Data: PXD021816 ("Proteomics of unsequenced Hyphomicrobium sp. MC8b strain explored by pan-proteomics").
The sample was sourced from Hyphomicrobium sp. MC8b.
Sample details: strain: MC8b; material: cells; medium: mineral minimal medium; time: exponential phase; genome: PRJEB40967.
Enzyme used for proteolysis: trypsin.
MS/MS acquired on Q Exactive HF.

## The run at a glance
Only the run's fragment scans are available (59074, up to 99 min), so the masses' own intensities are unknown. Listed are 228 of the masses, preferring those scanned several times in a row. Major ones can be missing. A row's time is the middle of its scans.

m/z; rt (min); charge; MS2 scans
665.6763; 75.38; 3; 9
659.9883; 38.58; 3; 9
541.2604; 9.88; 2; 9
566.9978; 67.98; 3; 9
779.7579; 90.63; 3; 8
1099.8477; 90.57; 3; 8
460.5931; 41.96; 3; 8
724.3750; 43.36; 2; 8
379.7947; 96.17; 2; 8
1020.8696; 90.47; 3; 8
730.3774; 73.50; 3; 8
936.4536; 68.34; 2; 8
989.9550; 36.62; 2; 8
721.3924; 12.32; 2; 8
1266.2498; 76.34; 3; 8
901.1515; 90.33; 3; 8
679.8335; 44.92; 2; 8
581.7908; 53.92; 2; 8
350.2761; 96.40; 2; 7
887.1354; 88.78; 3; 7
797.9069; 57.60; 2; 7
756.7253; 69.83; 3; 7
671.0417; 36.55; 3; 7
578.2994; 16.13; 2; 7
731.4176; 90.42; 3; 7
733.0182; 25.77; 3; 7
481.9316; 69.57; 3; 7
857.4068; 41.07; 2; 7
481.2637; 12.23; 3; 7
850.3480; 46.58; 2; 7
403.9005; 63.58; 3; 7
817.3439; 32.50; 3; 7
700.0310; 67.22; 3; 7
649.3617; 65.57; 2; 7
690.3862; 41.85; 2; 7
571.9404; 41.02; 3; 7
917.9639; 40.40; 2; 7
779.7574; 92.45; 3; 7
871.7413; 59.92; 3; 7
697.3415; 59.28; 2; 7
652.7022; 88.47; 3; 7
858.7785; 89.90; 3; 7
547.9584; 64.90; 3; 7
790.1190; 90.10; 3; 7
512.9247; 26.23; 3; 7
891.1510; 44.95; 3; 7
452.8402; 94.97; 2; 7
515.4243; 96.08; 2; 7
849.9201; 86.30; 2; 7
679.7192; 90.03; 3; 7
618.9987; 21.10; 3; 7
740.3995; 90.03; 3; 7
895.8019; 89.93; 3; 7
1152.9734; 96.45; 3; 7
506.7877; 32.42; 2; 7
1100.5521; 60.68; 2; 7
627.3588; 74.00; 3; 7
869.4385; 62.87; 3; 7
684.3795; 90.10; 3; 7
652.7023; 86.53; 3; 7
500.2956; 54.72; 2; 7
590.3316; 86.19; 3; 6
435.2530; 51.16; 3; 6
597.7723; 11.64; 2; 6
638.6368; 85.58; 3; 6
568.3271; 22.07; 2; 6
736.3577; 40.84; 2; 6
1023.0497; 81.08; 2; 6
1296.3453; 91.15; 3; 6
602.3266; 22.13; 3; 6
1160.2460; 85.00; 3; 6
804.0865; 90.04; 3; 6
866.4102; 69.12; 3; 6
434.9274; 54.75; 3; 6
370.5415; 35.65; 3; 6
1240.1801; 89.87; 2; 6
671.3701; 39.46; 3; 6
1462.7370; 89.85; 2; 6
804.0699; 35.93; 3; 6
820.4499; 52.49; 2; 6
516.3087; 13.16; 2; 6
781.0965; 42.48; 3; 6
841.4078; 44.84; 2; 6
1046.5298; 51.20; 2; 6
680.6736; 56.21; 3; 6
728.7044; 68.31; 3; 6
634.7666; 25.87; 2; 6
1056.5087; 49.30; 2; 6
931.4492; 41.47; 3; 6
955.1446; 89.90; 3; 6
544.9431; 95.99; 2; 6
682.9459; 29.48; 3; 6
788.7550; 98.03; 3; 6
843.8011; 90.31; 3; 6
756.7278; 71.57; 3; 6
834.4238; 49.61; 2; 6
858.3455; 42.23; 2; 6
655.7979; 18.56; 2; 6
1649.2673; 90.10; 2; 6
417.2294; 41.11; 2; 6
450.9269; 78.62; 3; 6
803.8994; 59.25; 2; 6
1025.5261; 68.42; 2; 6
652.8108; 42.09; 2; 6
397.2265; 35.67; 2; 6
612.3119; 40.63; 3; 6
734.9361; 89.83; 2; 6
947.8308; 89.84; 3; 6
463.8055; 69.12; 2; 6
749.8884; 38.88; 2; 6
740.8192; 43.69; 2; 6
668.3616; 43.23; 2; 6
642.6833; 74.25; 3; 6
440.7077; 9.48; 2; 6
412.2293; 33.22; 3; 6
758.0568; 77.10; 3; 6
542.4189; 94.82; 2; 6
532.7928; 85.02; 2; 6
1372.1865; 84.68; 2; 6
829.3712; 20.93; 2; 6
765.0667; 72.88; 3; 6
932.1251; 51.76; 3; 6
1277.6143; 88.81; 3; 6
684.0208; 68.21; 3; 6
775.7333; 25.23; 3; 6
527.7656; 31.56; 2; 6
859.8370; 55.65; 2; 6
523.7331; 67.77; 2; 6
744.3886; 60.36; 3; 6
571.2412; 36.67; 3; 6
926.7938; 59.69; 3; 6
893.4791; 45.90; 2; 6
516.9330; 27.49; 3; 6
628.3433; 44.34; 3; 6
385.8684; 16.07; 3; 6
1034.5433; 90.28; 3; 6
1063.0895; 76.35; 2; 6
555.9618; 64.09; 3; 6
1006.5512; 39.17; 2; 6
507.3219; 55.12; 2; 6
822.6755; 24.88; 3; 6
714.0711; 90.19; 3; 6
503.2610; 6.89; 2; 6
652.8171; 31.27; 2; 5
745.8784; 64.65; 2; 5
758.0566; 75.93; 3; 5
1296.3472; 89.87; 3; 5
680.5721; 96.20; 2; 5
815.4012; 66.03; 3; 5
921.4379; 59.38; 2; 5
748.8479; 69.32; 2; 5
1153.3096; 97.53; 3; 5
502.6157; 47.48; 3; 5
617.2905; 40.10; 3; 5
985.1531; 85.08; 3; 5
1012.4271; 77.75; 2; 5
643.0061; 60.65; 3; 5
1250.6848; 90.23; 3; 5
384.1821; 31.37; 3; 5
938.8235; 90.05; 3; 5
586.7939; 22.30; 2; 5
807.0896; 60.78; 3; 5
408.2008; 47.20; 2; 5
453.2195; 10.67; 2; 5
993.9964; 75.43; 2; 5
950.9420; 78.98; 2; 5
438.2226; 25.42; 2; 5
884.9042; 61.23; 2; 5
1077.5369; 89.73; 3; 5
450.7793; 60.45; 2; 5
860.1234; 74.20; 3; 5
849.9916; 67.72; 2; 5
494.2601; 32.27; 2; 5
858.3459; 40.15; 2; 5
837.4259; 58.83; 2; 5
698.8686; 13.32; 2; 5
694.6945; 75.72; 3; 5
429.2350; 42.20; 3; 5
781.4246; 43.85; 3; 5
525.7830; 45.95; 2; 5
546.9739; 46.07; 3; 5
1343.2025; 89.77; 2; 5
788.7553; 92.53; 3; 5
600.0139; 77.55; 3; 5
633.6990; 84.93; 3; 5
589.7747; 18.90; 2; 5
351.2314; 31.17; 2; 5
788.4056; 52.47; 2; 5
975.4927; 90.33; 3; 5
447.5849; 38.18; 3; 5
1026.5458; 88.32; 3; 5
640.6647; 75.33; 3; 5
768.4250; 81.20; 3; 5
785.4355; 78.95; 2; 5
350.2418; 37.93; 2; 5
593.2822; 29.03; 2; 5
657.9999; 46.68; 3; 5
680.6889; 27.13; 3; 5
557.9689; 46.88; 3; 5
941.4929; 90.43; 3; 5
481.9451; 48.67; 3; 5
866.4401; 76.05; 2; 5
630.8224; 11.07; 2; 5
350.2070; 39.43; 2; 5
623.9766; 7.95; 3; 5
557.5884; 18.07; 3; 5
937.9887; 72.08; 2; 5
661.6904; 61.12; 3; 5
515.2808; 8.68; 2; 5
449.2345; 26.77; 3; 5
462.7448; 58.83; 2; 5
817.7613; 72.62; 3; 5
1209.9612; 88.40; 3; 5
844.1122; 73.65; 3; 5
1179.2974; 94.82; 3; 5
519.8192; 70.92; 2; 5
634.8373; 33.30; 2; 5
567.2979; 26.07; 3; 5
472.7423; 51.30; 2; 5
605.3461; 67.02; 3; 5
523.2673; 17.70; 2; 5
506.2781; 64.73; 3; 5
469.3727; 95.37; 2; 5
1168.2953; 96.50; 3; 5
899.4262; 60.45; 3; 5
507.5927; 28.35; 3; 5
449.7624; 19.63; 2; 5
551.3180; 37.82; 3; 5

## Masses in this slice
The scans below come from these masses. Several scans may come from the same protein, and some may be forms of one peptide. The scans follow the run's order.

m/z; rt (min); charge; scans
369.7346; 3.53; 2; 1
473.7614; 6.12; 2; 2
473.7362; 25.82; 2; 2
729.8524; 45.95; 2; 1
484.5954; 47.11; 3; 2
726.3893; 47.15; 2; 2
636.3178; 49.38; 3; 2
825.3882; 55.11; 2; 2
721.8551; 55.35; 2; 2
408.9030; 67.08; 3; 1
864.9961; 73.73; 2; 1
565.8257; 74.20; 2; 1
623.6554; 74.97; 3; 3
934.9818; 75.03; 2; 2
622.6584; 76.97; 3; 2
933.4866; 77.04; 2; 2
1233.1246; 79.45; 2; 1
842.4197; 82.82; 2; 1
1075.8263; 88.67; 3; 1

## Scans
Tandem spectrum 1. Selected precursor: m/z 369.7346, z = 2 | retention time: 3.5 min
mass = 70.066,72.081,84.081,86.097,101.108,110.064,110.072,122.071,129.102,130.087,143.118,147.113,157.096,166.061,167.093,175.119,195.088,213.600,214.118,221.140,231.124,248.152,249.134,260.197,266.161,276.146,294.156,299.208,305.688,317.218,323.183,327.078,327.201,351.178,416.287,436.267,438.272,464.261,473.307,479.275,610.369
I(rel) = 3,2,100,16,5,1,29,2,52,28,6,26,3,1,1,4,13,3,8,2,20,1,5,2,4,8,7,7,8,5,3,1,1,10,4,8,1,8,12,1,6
Best hit: KHGVGIK
Assignment confidence: 0.99
Source protein: Isocitrate dehydrogenase [NADP] (SAMN04488557_1173, A0A1I7N371, Hyphomicrobium facile)
Fragment annotation:
147.113 y1
260.197 y2
317.218 y3
416.287 y4
473.307 y5
610.369 y6
305.688 y6 2+
266.161 b2
323.183 b3
479.275 b5
129.102 y1-H2O
130.087 y1-NH3
299.208 y3-H2O
248.152 b2-H2O
249.134 b2-NH3
101.108 a1
214.118 internal-GVG
294.156 internal-HGV
327.201 internal-GVGI
351.178 internal-HGVG
72.081 imm V
84.081 imm K-NH3
86.097 imm L/I
110.072 imm H

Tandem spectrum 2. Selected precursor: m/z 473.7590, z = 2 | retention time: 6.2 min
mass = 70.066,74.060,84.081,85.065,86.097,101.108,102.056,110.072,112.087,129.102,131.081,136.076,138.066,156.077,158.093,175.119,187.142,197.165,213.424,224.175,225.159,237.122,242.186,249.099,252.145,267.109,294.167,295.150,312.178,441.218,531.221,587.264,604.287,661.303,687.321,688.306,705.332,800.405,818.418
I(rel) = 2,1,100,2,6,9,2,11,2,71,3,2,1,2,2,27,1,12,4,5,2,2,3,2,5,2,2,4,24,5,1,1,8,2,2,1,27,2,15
Best hit: KLTYEHR
Assignment confidence: 0.50
Next best: KITYEHR [0.50]
These differ only by I and L, which have the same mass.
Source protein: Isocitrate dehydrogenase [NADP] (SAMN04488557_1173, A0A1I7N371, Hyphomicrobium facile)
Fragment annotation (first sequence):
175.119 y1
312.178 y2
441.218 y3
604.287 y4
705.332 y5
818.418 y6
242.186 b2
158.093 y1-NH3
294.167 y2-H2O
295.150 y2-NH3
587.264 y4-NH3
687.321 y5-H2O
688.306 y5-NH3
800.405 y6-H2O
224.175 b2-H2O
225.159 b2-NH3
101.108 a1
249.099 internal-EH-H2O
267.109 internal-EH
531.221 internal-TYEH
74.060 imm T
84.081 imm K-NH3
86.097 imm L/I
102.056 imm E
110.072 imm H
112.087 imm R-NH3
136.076 imm Y

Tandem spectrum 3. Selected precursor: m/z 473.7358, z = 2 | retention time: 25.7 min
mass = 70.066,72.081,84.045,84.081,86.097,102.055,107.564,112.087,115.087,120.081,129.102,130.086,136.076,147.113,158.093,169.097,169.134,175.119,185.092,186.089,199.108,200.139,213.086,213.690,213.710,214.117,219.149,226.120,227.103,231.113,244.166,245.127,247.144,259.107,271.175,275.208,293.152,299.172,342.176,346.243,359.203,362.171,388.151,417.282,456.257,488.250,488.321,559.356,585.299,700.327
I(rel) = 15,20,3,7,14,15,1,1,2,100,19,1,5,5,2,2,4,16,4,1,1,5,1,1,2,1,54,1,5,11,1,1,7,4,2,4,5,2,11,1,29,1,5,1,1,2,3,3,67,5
Best hit: FVDPEPSR
Assignment confidence: 0.98
Source protein: LysR family transcriptional regulator (HYPDE_36793, N0BG16, Hyphomicrobium denitrificans)
Fragment annotation:
175.119 y1
359.203 y3
488.250 y4
585.299 y5
293.152 y5 2+
700.327 y6
247.144 b2
362.171 b3
158.093 y1-NH3
245.127 y2-NH3
342.176 y3-NH3
219.149 a2
185.092 internal-PS
199.108 internal-PE-CO
213.086 internal-DP
227.103 internal-PE
70.066 imm P
72.081 imm V
84.045 imm E-H2O
102.055 imm E
112.087 imm R-NH3
120.081 imm F

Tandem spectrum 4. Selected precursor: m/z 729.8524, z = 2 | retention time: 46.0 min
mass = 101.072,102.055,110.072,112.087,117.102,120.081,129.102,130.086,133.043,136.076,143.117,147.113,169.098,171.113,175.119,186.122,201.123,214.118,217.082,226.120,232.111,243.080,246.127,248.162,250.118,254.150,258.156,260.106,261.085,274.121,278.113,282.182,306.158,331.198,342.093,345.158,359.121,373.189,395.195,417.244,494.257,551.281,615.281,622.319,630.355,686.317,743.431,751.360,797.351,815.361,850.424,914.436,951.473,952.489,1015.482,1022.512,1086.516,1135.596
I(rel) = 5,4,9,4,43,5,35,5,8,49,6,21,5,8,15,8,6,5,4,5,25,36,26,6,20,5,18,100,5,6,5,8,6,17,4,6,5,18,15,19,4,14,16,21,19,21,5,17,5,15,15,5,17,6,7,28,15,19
Best hit: VC(cam)IATVESGFM(ox)TK
Assignment confidence: 0.99
Source protein: a variant or close relative of Isocitrate dehydrogenase [NADP] (SAMN04488557_1173, A0A1I7N371, Hyphomicrobium facile)
Fragment annotation:
147.113 y1
248.162 y2
395.195 y3
686.317 y6
815.361 y7
914.436 y8
1015.482 y9
1086.516 y10
260.106 b2
373.189 b3
129.102 y1-H2O
130.086 y1-NH3
331.198 y3-CH4SO
622.319 y6-CH4SO
751.360 y7-CH4SO
797.351 y7-H2O
951.473 y9-CH4SO
1022.512 y10-CH4SO
1135.596 y11-CH4SO
232.111 a2
345.158 internal-C(cam)IA
102.055 imm E
120.081 imm F
133.043 imm C(cam)

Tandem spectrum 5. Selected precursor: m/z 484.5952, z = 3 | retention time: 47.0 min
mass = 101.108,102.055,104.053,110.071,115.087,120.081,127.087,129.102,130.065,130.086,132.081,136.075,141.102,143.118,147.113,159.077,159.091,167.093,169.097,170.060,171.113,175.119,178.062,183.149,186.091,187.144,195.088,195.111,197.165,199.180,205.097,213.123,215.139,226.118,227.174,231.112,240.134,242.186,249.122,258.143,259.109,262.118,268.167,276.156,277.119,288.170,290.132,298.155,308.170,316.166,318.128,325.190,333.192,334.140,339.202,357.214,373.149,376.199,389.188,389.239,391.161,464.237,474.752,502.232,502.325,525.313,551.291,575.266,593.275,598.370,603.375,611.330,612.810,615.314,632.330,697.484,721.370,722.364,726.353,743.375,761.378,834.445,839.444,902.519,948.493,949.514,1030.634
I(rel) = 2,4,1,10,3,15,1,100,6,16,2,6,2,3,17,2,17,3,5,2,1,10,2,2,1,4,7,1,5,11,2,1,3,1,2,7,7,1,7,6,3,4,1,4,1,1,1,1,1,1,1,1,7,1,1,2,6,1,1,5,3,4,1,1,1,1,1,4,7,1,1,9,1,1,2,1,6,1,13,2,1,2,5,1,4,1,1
Best hit: VKEFNLKEMWK
Assignment confidence: 0.99
Source protein: a variant or close relative of Isocitrate dehydrogenase [NADP] (SAMN04488557_1173, A0A1I7N371, Hyphomicrobium facile)
Fragment annotation:
147.113 y1
333.192 y2
464.237 y3
593.275 y4
721.370 y5
834.445 y6
948.493 y7
474.752 y7 2+
612.810 y9 2+
357.214 b3
129.102 y1-H2O
130.086 y1-NH3
316.166 y2-NH3
575.266 y4-H2O
339.202 b3-H2O
551.291 b9-H2O 2+
373.149 internal-EFN-H2O
389.188 internal-KEM
391.161 internal-EFN
101.108 imm K
102.055 imm E
104.053 imm M
120.081 imm F
159.091 imm W

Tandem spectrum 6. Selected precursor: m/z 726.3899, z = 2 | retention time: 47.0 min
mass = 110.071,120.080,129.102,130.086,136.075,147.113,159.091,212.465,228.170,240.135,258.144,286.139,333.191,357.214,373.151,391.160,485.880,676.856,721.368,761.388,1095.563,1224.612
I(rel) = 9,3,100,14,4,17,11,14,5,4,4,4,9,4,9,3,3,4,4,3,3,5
The same neutral mass as scan 5, at another charge and at about the same time. Shared peaks include scan 5's b3, y1, y2 and y5.
Best hit: VKEFNLKEMWK
Assignment confidence: 0.99
Source protein: a variant or close relative of Isocitrate dehydrogenase [NADP] (SAMN04488557_1173, A0A1I7N371, Hyphomicrobium facile)
Fragment annotation:
147.113 y1
333.191 y2
721.368 y5
1095.563 y8
1224.612 y9
676.856 y10 2+
228.170 b2
357.214 b3
129.102 y1-H2O
130.086 y1-NH3
373.151 internal-EFN-H2O
391.160 internal-EFN
120.080 imm F
159.091 imm W

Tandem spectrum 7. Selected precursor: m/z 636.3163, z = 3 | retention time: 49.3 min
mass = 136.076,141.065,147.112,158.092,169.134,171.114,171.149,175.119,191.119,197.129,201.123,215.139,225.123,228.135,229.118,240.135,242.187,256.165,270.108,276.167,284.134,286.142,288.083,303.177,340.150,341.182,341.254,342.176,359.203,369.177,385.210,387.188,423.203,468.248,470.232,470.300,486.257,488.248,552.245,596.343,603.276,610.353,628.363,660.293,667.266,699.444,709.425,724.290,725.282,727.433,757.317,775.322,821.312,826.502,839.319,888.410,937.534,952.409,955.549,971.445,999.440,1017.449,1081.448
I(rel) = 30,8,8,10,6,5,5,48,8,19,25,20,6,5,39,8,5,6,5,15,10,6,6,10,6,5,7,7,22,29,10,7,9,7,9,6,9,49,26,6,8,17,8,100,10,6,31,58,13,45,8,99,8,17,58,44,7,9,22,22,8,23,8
Best hit: IKVEGTVVELDGDEM(ox)TR
Assignment confidence: 0.99
Source protein: Isocitrate dehydrogenase [NADP] (SAMN04488557_1173, A0A1I7N371, Hyphomicrobium facile)
Fragment annotation:
175.119 y1
276.167 y2
423.203 y3
552.245 y4
667.266 y5
724.290 y6
839.319 y7
952.409 y8
1081.448 y9
242.187 b2
341.254 b3
470.300 b4
628.363 b6
727.433 b7
826.502 b8
955.549 b9
158.092 y1-NH3
359.203 y3-CH4SO
488.248 y4-CH4SO
603.276 y5-CH4SO
660.293 y6-CH4SO
775.322 y7-CH4SO
821.312 y7-H2O
888.410 y8-CH4SO
1017.449 y9-CH4SO
610.353 b6-H2O
709.425 b7-H2O
937.534 b9-H2O
699.444 a7
201.123 internal-TV
229.118 internal-VE
286.142 internal-VEG
288.083 internal-DGD
387.188 internal-VEGT

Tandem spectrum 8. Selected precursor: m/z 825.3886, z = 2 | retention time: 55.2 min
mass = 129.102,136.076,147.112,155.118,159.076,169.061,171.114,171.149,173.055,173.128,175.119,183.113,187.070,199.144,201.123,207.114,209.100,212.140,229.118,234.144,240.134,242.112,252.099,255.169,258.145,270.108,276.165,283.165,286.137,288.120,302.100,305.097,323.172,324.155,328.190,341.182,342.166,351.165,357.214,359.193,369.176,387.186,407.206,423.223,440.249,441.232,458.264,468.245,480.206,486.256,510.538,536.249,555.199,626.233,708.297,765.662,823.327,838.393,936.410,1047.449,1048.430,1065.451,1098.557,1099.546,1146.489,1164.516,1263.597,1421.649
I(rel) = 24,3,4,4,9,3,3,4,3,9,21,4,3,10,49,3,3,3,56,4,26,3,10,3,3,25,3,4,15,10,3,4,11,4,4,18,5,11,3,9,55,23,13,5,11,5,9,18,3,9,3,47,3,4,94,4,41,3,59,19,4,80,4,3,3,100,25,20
Best hit: VEGTVVELDGDEMTR
Assignment confidence: 0.99
Source protein: Isocitrate dehydrogenase [NADP] (SAMN04488557_1173, A0A1I7N371, Hyphomicrobium facile)
Fragment annotation:
175.119 y1
276.165 y2
407.206 y3
536.249 y4
708.297 y6
823.327 y7
936.410 y8
1065.451 y9
1164.516 y10
1263.597 y11
1421.649 y13
229.118 b2
286.137 b3
387.186 b4
486.256 b5
1047.449 y9-H2O
1048.430 y9-NH3
369.176 b4-H2O
468.245 b5-H2O
201.123 a2
258.145 a3
359.193 a4
458.264 a5
159.076 internal-GT
169.061 internal-EG-H2O
171.149 internal-VV-CO
173.055 internal-DG
187.070 internal-EG
199.144 internal-VV
270.108 internal-EGT-H2O
288.120 internal-EGT
302.100 internal-GDE
357.214 internal-GTVV

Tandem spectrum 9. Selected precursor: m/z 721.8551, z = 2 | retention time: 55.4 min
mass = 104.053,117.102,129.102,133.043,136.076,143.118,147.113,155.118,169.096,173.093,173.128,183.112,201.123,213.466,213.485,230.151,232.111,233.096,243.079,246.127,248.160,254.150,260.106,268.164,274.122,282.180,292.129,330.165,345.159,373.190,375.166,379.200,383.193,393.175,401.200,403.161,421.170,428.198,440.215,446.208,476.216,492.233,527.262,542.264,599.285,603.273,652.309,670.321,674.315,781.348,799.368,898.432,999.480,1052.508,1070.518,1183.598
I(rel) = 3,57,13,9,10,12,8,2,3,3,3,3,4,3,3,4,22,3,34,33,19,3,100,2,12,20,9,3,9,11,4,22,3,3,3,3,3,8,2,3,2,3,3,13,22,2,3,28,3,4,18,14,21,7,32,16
Compared with scan 4, this peptide measures about 15.99 Da lighter. The peaks in common include scan 4's b2, b3, y1 and y2. Shifted by that mass: that scan's y3 to 379.200, y6 to 670.321, y7 to 799.368, y8 to 898.432, y9 to 999.480.
Best hit: VC(cam)IATVESGFMTK
Assignment confidence: 0.99
Source protein: a variant or close relative of Isocitrate dehydrogenase [NADP] (SAMN04488557_1173, A0A1I7N371, Hyphomicrobium facile)
Fragment annotation:
147.113 y1
248.160 y2
379.200 y3
670.321 y6
799.368 y7
898.432 y8
999.480 y9
1070.518 y10
1183.598 y11
260.106 b2
373.190 b3
129.102 y1-H2O
230.151 y2-H2O
652.309 y6-H2O
781.348 y7-H2O
1052.508 y10-H2O
527.262 b5-H2O
232.111 a2
173.093 internal-AT
173.128 internal-TV-CO
183.112 internal-TV-H2O
201.123 internal-TV
233.096 internal-MT
246.127 internal-C(cam)I-CO
274.122 internal-C(cam)I
292.129 internal-SGF
330.165 internal-TVE
345.159 internal-C(cam)IA
401.200 internal-ATVE
421.170 internal-ESGF
446.208 internal-C(cam)IAT
104.053 imm M
133.043 imm C(cam)

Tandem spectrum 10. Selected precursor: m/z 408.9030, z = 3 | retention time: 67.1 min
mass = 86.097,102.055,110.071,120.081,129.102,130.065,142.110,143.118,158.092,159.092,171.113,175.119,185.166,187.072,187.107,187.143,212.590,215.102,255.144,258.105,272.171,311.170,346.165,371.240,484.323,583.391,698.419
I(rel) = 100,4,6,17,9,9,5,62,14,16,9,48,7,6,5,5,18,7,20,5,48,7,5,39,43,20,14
Best hit: unidentified

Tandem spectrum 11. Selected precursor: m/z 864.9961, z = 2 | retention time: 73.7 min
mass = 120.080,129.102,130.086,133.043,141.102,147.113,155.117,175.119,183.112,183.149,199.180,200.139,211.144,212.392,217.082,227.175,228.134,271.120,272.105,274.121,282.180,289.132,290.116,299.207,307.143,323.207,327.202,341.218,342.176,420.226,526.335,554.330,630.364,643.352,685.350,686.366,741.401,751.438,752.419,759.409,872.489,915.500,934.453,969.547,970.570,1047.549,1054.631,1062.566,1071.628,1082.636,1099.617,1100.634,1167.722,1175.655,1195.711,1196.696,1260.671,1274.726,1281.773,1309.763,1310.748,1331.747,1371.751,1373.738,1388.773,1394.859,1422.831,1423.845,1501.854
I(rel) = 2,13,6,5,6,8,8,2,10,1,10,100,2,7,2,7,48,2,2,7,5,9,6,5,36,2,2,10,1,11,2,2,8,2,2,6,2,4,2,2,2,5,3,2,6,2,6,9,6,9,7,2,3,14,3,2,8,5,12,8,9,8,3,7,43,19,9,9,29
Best hit: NILGGVIFREPIIC(cam)K
Assignment confidence: 0.99
Source protein: Isocitrate dehydrogenase [NADP] (SAMN04488557_1173, A0A1I7N371, Hyphomicrobium facile)
Fragment annotation:
147.113 y1
307.143 y2
420.226 y3
630.364 y5
759.409 y6
915.500 y7
1062.566 y8
1175.655 y9
1274.726 y10
1331.747 y11
1388.773 y12
1501.854 y13
751.438 y13 2+
228.134 b2
341.218 b3
554.330 b6
970.570 b9
1099.617 b10
1309.763 b12
1422.831 b13
129.102 y1-H2O
130.086 y1-NH3
289.132 y2-H2O
290.116 y2-NH3
741.401 y6-H2O
1371.751 y12-NH3
686.366 y12-NH3 2+
323.207 b3-H2O
200.139 a2
526.335 a6
1071.628 a10
1281.773 a12
183.149 internal-PI-CO
199.180 internal-IL-CO
211.144 internal-PI
227.175 internal-IL
274.121 internal-IC(cam)
327.202 internal-LGGV
120.080 imm F
133.043 imm C(cam)
1423.845 b13 isotope

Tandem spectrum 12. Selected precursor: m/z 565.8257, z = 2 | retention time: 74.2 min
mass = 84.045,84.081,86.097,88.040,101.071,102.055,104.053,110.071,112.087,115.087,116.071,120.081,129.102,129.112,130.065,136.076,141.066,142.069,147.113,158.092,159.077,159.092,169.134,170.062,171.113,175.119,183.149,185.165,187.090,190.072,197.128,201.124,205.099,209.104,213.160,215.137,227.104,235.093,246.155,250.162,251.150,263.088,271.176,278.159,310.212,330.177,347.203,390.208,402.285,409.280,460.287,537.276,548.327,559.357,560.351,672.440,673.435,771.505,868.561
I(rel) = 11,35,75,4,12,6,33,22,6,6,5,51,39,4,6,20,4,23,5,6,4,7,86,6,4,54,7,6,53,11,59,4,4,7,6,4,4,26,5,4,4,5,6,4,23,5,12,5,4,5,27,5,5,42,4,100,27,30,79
Best hit: MMPVLVLTAR
Assignment confidence: 0.99
Source protein: DNA-binding response regulator in two-component regulatory system (HYPDE_31863, N0B755, Hyphomicrobium denitrificans)
Fragment annotation:
175.119 y1
246.155 y2
347.203 y3
460.287 y4
559.357 y5
672.440 y6
771.505 y7
868.561 y8
263.088 b2
158.092 y1-NH3
330.177 y3-NH3
271.176 y5-H2O 2+
235.093 a2
169.134 internal-PV-CO
185.165 internal-VL-CO
197.128 internal-PV
213.160 internal-VL
215.137 internal-LT
310.212 internal-PVL
409.280 internal-PVLV
86.097 imm L/I
104.053 imm M
112.087 imm R-NH3
129.112 imm R

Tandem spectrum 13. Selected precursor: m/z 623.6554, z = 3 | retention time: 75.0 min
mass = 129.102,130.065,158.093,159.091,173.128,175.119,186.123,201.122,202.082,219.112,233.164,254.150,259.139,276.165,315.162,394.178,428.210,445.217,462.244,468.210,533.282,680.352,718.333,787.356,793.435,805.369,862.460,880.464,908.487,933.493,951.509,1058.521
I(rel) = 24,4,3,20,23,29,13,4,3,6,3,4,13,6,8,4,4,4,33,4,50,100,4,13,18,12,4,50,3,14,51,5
Best hit: GKETSTNSIASIFAWTR
Assignment confidence: 0.99
Source protein: Isocitrate dehydrogenase [NADP] (SAMN04488557_1173, A0A1I7N371, Hyphomicrobium facile)
Fragment annotation:
175.119 y1
276.165 y2
462.244 y3
533.282 y4
680.352 y5
793.435 y6
880.464 y7
951.509 y8
186.123 b2
315.162 b3
718.333 b7
805.369 b8
158.093 y1-NH3
259.139 y2-NH3
445.217 y3-NH3
862.460 y7-H2O
933.493 y8-H2O
787.356 b8-H2O
394.178 b8-H2O 2+
1058.521 b11-H2O
173.128 internal-SI-CO
201.122 internal-SI
202.082 internal-NS
219.112 internal-FA
159.091 imm W

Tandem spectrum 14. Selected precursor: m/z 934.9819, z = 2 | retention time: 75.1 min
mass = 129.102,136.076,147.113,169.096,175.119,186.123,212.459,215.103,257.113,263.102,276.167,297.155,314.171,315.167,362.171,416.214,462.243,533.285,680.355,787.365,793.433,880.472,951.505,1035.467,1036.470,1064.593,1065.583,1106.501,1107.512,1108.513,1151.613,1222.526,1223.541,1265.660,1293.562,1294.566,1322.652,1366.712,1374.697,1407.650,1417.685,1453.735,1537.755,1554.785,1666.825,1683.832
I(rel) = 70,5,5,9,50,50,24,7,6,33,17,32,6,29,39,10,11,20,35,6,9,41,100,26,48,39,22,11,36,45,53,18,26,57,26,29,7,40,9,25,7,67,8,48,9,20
Same neutral mass as scan 13, in a different charge state and at about the same time. Recurring here: scan 13's y1, y2, y3, y4, y5, y6, y7 and y8.
Best hit: GKETSTNSIASIFAWTR
Assignment confidence: 0.99
Source protein: Isocitrate dehydrogenase [NADP] (SAMN04488557_1173, A0A1I7N371, Hyphomicrobium facile)
Fragment annotation:
175.119 y1
276.167 y2
462.243 y3
533.285 y4
680.355 y5
793.433 y6
880.472 y7
951.505 y8
1064.593 y9
1151.613 y10
1265.660 y11
1366.712 y12
1453.735 y13
1554.785 y14
1683.832 y15
186.123 b2
315.167 b3
416.214 b4
1537.755 y14-NH3
1666.825 y15-NH3
169.096 b2-NH3
297.155 b3-H2O
787.365 b8-H2O

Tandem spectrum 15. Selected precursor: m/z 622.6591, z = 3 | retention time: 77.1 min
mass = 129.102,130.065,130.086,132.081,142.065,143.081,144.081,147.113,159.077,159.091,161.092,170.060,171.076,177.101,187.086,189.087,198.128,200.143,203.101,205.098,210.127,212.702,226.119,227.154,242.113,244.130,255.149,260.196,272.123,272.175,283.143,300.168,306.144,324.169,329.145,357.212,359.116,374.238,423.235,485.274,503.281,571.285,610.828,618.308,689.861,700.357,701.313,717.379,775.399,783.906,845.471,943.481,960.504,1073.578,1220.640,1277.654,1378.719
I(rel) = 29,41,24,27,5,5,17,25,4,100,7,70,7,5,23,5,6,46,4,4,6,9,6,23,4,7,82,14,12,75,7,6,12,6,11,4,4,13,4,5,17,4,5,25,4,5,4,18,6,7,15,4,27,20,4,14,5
Best hit: WLSTTGFLDKVDENLK
Assignment confidence: 0.99
Source protein: a variant or close relative of Isocitrate dehydrogenase [NADP] (SAMN04488557_1173, A0A1I7N371, Hyphomicrobium facile)
Fragment annotation:
147.113 y1
260.196 y2
374.238 y3
503.281 y4
618.308 y5
717.379 y6
845.471 y7
423.235 y7 2+
960.504 y8
1073.578 y9
1220.640 y10
610.828 y10 2+
1378.719 y12
689.861 y12 2+
783.906 y14 2+
300.168 b2
129.102 y1-H2O
130.086 y1-NH3
357.212 y3-NH3
485.274 y4-H2O
700.357 y6-NH3
943.481 y8-NH3
571.285 b5-H2O
272.175 a2
159.077 internal-TG
161.092 internal-ST-CO
171.076 internal-ST-H2O
177.101 internal-GF-CO
189.087 internal-ST
203.101 internal-TT
205.098 internal-GF
244.130 internal-DK
306.144 internal-TGF
359.116 internal-DEN
159.091 imm W

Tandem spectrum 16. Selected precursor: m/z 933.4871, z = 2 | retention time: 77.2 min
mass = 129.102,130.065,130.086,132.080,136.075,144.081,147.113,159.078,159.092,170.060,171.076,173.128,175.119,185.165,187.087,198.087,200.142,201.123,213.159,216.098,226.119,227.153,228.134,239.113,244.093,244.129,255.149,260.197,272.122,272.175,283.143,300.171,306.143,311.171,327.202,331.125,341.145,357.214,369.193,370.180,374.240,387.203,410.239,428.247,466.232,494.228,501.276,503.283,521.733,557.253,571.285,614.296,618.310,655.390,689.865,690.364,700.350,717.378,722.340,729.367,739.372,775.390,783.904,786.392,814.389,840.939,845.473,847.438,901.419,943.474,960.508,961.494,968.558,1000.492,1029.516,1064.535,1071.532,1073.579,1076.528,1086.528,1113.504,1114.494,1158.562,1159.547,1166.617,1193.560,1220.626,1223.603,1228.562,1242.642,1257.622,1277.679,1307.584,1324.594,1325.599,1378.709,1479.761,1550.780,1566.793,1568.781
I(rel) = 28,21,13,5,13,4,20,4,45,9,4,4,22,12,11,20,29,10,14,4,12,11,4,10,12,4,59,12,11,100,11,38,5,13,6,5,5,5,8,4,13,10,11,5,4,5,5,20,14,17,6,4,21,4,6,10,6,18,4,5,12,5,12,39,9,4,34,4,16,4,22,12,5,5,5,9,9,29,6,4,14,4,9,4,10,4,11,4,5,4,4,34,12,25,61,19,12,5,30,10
Same neutral mass as scan 15, at another charge and at about the same time. Recurring here: scan 15's y5, y6, y7, y8, y9, y12, y12 2+ and y14 2+.
Best hit: WLSTTGFLDKVDENLK
Assignment confidence: 0.99
Source protein: a variant or close relative of Isocitrate dehydrogenase [NADP] (SAMN04488557_1173, A0A1I7N371, Hyphomicrobium facile)
Fragment annotation:
147.113 y1
260.197 y2
374.240 y3
503.283 y4
618.310 y5
717.378 y6
845.473 y7
960.508 y8
1073.579 y9
1277.679 y11
1378.709 y12
689.865 y12 2+
1479.761 y13
1566.793 y14
783.904 y14 2+
300.171 b2
387.203 b3
129.102 y1-H2O
130.086 y1-NH3
357.214 y3-NH3
700.350 y6-NH3
943.474 y8-NH3
369.193 b3-H2O
571.285 b5-H2O
272.175 a2
159.078 internal-TG
173.128 internal-LS-CO
201.123 internal-LS
216.098 internal-EN-CO
228.134 internal-NL
244.093 internal-EN
244.129 internal-DK
306.143 internal-TGF
159.092 imm W

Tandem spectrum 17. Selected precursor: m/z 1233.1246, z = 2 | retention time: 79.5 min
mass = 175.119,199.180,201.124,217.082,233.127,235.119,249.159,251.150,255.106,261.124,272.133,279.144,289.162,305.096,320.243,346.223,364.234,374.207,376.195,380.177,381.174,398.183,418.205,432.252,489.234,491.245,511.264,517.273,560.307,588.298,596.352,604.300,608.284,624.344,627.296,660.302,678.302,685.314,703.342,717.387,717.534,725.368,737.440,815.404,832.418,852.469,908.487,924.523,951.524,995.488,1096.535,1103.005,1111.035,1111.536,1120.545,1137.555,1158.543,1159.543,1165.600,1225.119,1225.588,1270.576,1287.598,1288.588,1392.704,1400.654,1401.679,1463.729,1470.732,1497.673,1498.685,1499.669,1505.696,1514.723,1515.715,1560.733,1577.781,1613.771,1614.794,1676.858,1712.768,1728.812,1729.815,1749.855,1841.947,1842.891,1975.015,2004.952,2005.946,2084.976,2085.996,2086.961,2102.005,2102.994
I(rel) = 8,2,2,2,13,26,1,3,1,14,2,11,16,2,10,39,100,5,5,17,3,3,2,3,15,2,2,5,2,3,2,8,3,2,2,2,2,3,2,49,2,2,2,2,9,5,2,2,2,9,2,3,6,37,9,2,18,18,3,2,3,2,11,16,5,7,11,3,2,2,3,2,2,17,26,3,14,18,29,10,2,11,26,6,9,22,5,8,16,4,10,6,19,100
Best hit: LIHPYLDVNLEYYDLSVENR
Assignment confidence: 0.99
Source protein: Isocitrate dehydrogenase [NADP] (SAMN04488557_1173, A0A1I7N371, Hyphomicrobium facile)
Fragment annotation:
175.119 y1
289.162 y2
418.205 y3
517.273 y4
604.300 y5
717.387 y6
832.418 y7
995.488 y8
1158.543 y9
1287.598 y10
1400.654 y11
1514.723 y12
1613.771 y13
1728.812 y14
2004.952 y16
2102.005 y17
364.234 b3
624.344 b5
737.440 b6
852.469 b7
951.524 b8
272.133 y2-NH3
815.404 y7-NH3
1270.576 y10-NH3
1497.673 y12-NH3
2084.976 y17-NH3
1111.035 y18-H2O 2+
1111.536 y18-NH3 2+
346.223 b3-H2O
1137.555 b19-NH3 2+
199.180 a2
596.352 a5
201.124 internal-LS
233.127 internal-PY-CO
235.119 internal-HP
251.150 internal-IH
261.124 internal-PY
374.207 internal-PYL
398.183 internal-HPY
489.234 internal-PYLD
511.264 internal-IHPY
1159.543 y9 isotope
1498.685 y12-NH3 isotope
1515.715 y12 isotope
2005.946 y16 isotope
2085.996 y17-NH3 isotope

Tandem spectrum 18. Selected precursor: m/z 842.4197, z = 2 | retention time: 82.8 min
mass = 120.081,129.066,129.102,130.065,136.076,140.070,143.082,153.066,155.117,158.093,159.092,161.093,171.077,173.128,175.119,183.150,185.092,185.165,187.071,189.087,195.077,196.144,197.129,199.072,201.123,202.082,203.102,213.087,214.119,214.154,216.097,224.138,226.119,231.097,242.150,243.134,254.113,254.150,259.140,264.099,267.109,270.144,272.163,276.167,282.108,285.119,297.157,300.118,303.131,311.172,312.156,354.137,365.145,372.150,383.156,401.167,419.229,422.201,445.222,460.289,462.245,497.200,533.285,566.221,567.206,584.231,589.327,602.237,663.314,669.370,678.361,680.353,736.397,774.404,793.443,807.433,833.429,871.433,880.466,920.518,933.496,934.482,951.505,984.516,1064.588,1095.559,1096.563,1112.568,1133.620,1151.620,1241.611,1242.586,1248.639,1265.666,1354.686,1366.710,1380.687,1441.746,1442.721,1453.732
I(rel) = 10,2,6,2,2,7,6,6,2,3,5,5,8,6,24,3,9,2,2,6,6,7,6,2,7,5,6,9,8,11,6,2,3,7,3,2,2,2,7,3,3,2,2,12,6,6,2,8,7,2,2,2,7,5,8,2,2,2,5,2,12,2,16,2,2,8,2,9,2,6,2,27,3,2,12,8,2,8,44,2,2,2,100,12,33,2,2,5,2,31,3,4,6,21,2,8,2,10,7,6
Against scan 13, this peptide measures about 185.12 Da lighter. Recurring here: scan 13's y1, y2, y3, y4, y5, y7 and y8.
Best hit: ETSTNSIASIFAWTR
Assignment confidence: 0.99
Source protein: Isocitrate dehydrogenase [NADP] (SAMN04488557_1173, A0A1I7N371, Hyphomicrobium facile)
Fragment annotation:
175.119 y1
276.167 y2
462.245 y3
533.285 y4
680.353 y5
880.466 y7
951.505 y8
1064.588 y9
1151.620 y10
1265.666 y11
1366.710 y12
1453.732 y13
231.097 b2
158.093 y1-NH3
259.140 y2-NH3
445.222 y3-NH3
933.496 y8-H2O
934.482 y8-NH3
1133.620 y10-H2O
1248.639 y11-NH3
213.087 b2-H2O
300.118 b3-H2O
401.167 b4-H2O
602.237 b6-H2O
203.102 a2
161.093 internal-TS-CO
171.077 internal-TS-H2O
173.128 internal-SI-CO
189.087 internal-TS
201.123 internal-SI
202.082 internal-NS
216.097 internal-TN
254.150 internal-SIA-H2O
272.163 internal-SIA
285.119 internal-STN-H2O
303.131 internal-STN
419.229 internal-ASIF
120.081 imm F
159.092 imm W

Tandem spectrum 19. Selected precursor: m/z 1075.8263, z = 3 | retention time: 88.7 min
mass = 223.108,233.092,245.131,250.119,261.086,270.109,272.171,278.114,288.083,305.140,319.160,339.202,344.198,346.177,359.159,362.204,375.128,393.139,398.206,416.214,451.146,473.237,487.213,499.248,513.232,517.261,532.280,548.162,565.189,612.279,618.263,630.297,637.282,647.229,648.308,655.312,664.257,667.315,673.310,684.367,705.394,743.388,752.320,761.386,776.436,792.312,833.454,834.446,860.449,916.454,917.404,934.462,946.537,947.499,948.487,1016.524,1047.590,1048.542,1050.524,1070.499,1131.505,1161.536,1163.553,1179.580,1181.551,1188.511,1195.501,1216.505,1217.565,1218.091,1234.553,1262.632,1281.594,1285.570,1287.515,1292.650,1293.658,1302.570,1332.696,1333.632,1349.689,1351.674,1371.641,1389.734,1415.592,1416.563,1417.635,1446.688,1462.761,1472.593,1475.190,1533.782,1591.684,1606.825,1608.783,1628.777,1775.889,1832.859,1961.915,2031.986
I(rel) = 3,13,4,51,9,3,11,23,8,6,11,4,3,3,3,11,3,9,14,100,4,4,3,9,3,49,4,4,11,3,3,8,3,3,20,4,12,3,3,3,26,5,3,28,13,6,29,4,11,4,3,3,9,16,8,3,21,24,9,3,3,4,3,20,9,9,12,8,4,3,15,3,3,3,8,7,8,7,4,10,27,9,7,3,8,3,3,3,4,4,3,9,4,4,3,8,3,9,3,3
Best hit: NYDGDVQSDTVAQGFGSLGLMTSVLMTPDGK and a sodium ion in place of a proton (+21.982 Da), position not fixed by the fragments
Assignment confidence: 0.90
Source protein: Isocitrate dehydrogenase [NADP] (SAMN04488557_1173, A0A1I7N371, Hyphomicrobium facile)
Fragment annotation:
319.160 y3
416.214 y4
517.261 y5
648.308 y6
761.386 y7
860.449 y8
947.499 y9
1048.542 y10
1179.580 y11
1292.650 y12
1349.689 y13
1462.761 y14
1606.825 y16
1217.565 y24 2+
1281.594 y25 2+
278.114 b2
393.139 b3
565.189 b5
664.257 b6
792.312 b7
1287.515 b12
1415.592 b13
1472.593 b14
398.206 y4-H2O
499.248 y5-H2O
630.297 y6-H2O
743.388 y7-H2O
261.086 b2-NH3
375.128 b3-H2O
548.162 b5-NH3
647.229 b6-NH3
250.119 a2
245.131 internal-LM
270.109 internal-PDG
288.083 internal-DGD
344.198 internal-VLM
346.177 internal-LMT
451.146 internal-YDGD
1293.658 y12 isotope

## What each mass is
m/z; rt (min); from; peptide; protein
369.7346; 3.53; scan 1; KHGVGIK; Isocitrate dehydrogenase [NADP] (A0A1I7N371)
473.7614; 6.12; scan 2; KLTYEHR (I or L uncertain); Isocitrate dehydrogenase [NADP] (A0A1I7N371)
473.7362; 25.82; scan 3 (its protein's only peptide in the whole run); FVDPEPSR; LysR family transcriptional regulator (N0BG16) (rests on one peptide)
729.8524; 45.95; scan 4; VC(cam)IATVESGFM(ox)TK; a variant or close relative of Isocitrate dehydrogenase [NADP] (A0A1I7N371)
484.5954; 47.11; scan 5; VKEFNLKEMWK; a variant or close relative of Isocitrate dehydrogenase [NADP] (A0A1I7N371)
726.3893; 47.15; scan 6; VKEFNLKEMWK; a variant or close relative of Isocitrate dehydrogenase [NADP] (A0A1I7N371)
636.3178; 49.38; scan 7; IKVEGTVVELDGDEM(ox)TR; Isocitrate dehydrogenase [NADP] (A0A1I7N371)
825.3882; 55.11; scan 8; VEGTVVELDGDEMTR; Isocitrate dehydrogenase [NADP] (A0A1I7N371)
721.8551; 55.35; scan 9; VC(cam)IATVESGFMTK; a variant or close relative of Isocitrate dehydrogenase [NADP] (A0A1I7N371)
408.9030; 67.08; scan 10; not assigned; -
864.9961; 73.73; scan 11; NILGGVIFREPIIC(cam)K; Isocitrate dehydrogenase [NADP] (A0A1I7N371)
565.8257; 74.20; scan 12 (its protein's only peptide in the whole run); MMPVLVLTAR; DNA-binding response regulator in two-component regulatory system (N0B755) (rests on one peptide)
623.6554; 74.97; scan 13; GKETSTNSIASIFAWTR; Isocitrate dehydrogenase [NADP] (A0A1I7N371)
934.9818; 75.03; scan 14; GKETSTNSIASIFAWTR; Isocitrate dehydrogenase [NADP] (A0A1I7N371)
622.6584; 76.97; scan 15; WLSTTGFLDKVDENLK; a variant or close relative of Isocitrate dehydrogenase [NADP] (A0A1I7N371)
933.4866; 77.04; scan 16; WLSTTGFLDKVDENLK; a variant or close relative of Isocitrate dehydrogenase [NADP] (A0A1I7N371)
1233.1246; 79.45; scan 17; LIHPYLDVNLEYYDLSVENR; Isocitrate dehydrogenase [NADP] (A0A1I7N371)
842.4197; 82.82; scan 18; ETSTNSIASIFAWTR; Isocitrate dehydrogenase [NADP] (A0A1I7N371)
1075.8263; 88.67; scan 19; NYDGDVQSDTVAQGFGSLGLMTSVLMTPDGK, carrying a sodium ion in place of a proton (+21.982 Da) at an undetermined site; Isocitrate dehydrogenase [NADP] (A0A1I7N371)

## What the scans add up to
- Scans 1, 2, 4, 5, 6, 7, 8, 9, 11, 13, 14, 15, 16, 17, 18 and 19: 12 peptides of Isocitrate dehydrogenase [NADP] (SAMN04488557_1173, A0A1I7N371, Hyphomicrobium facile) or of its close relatives.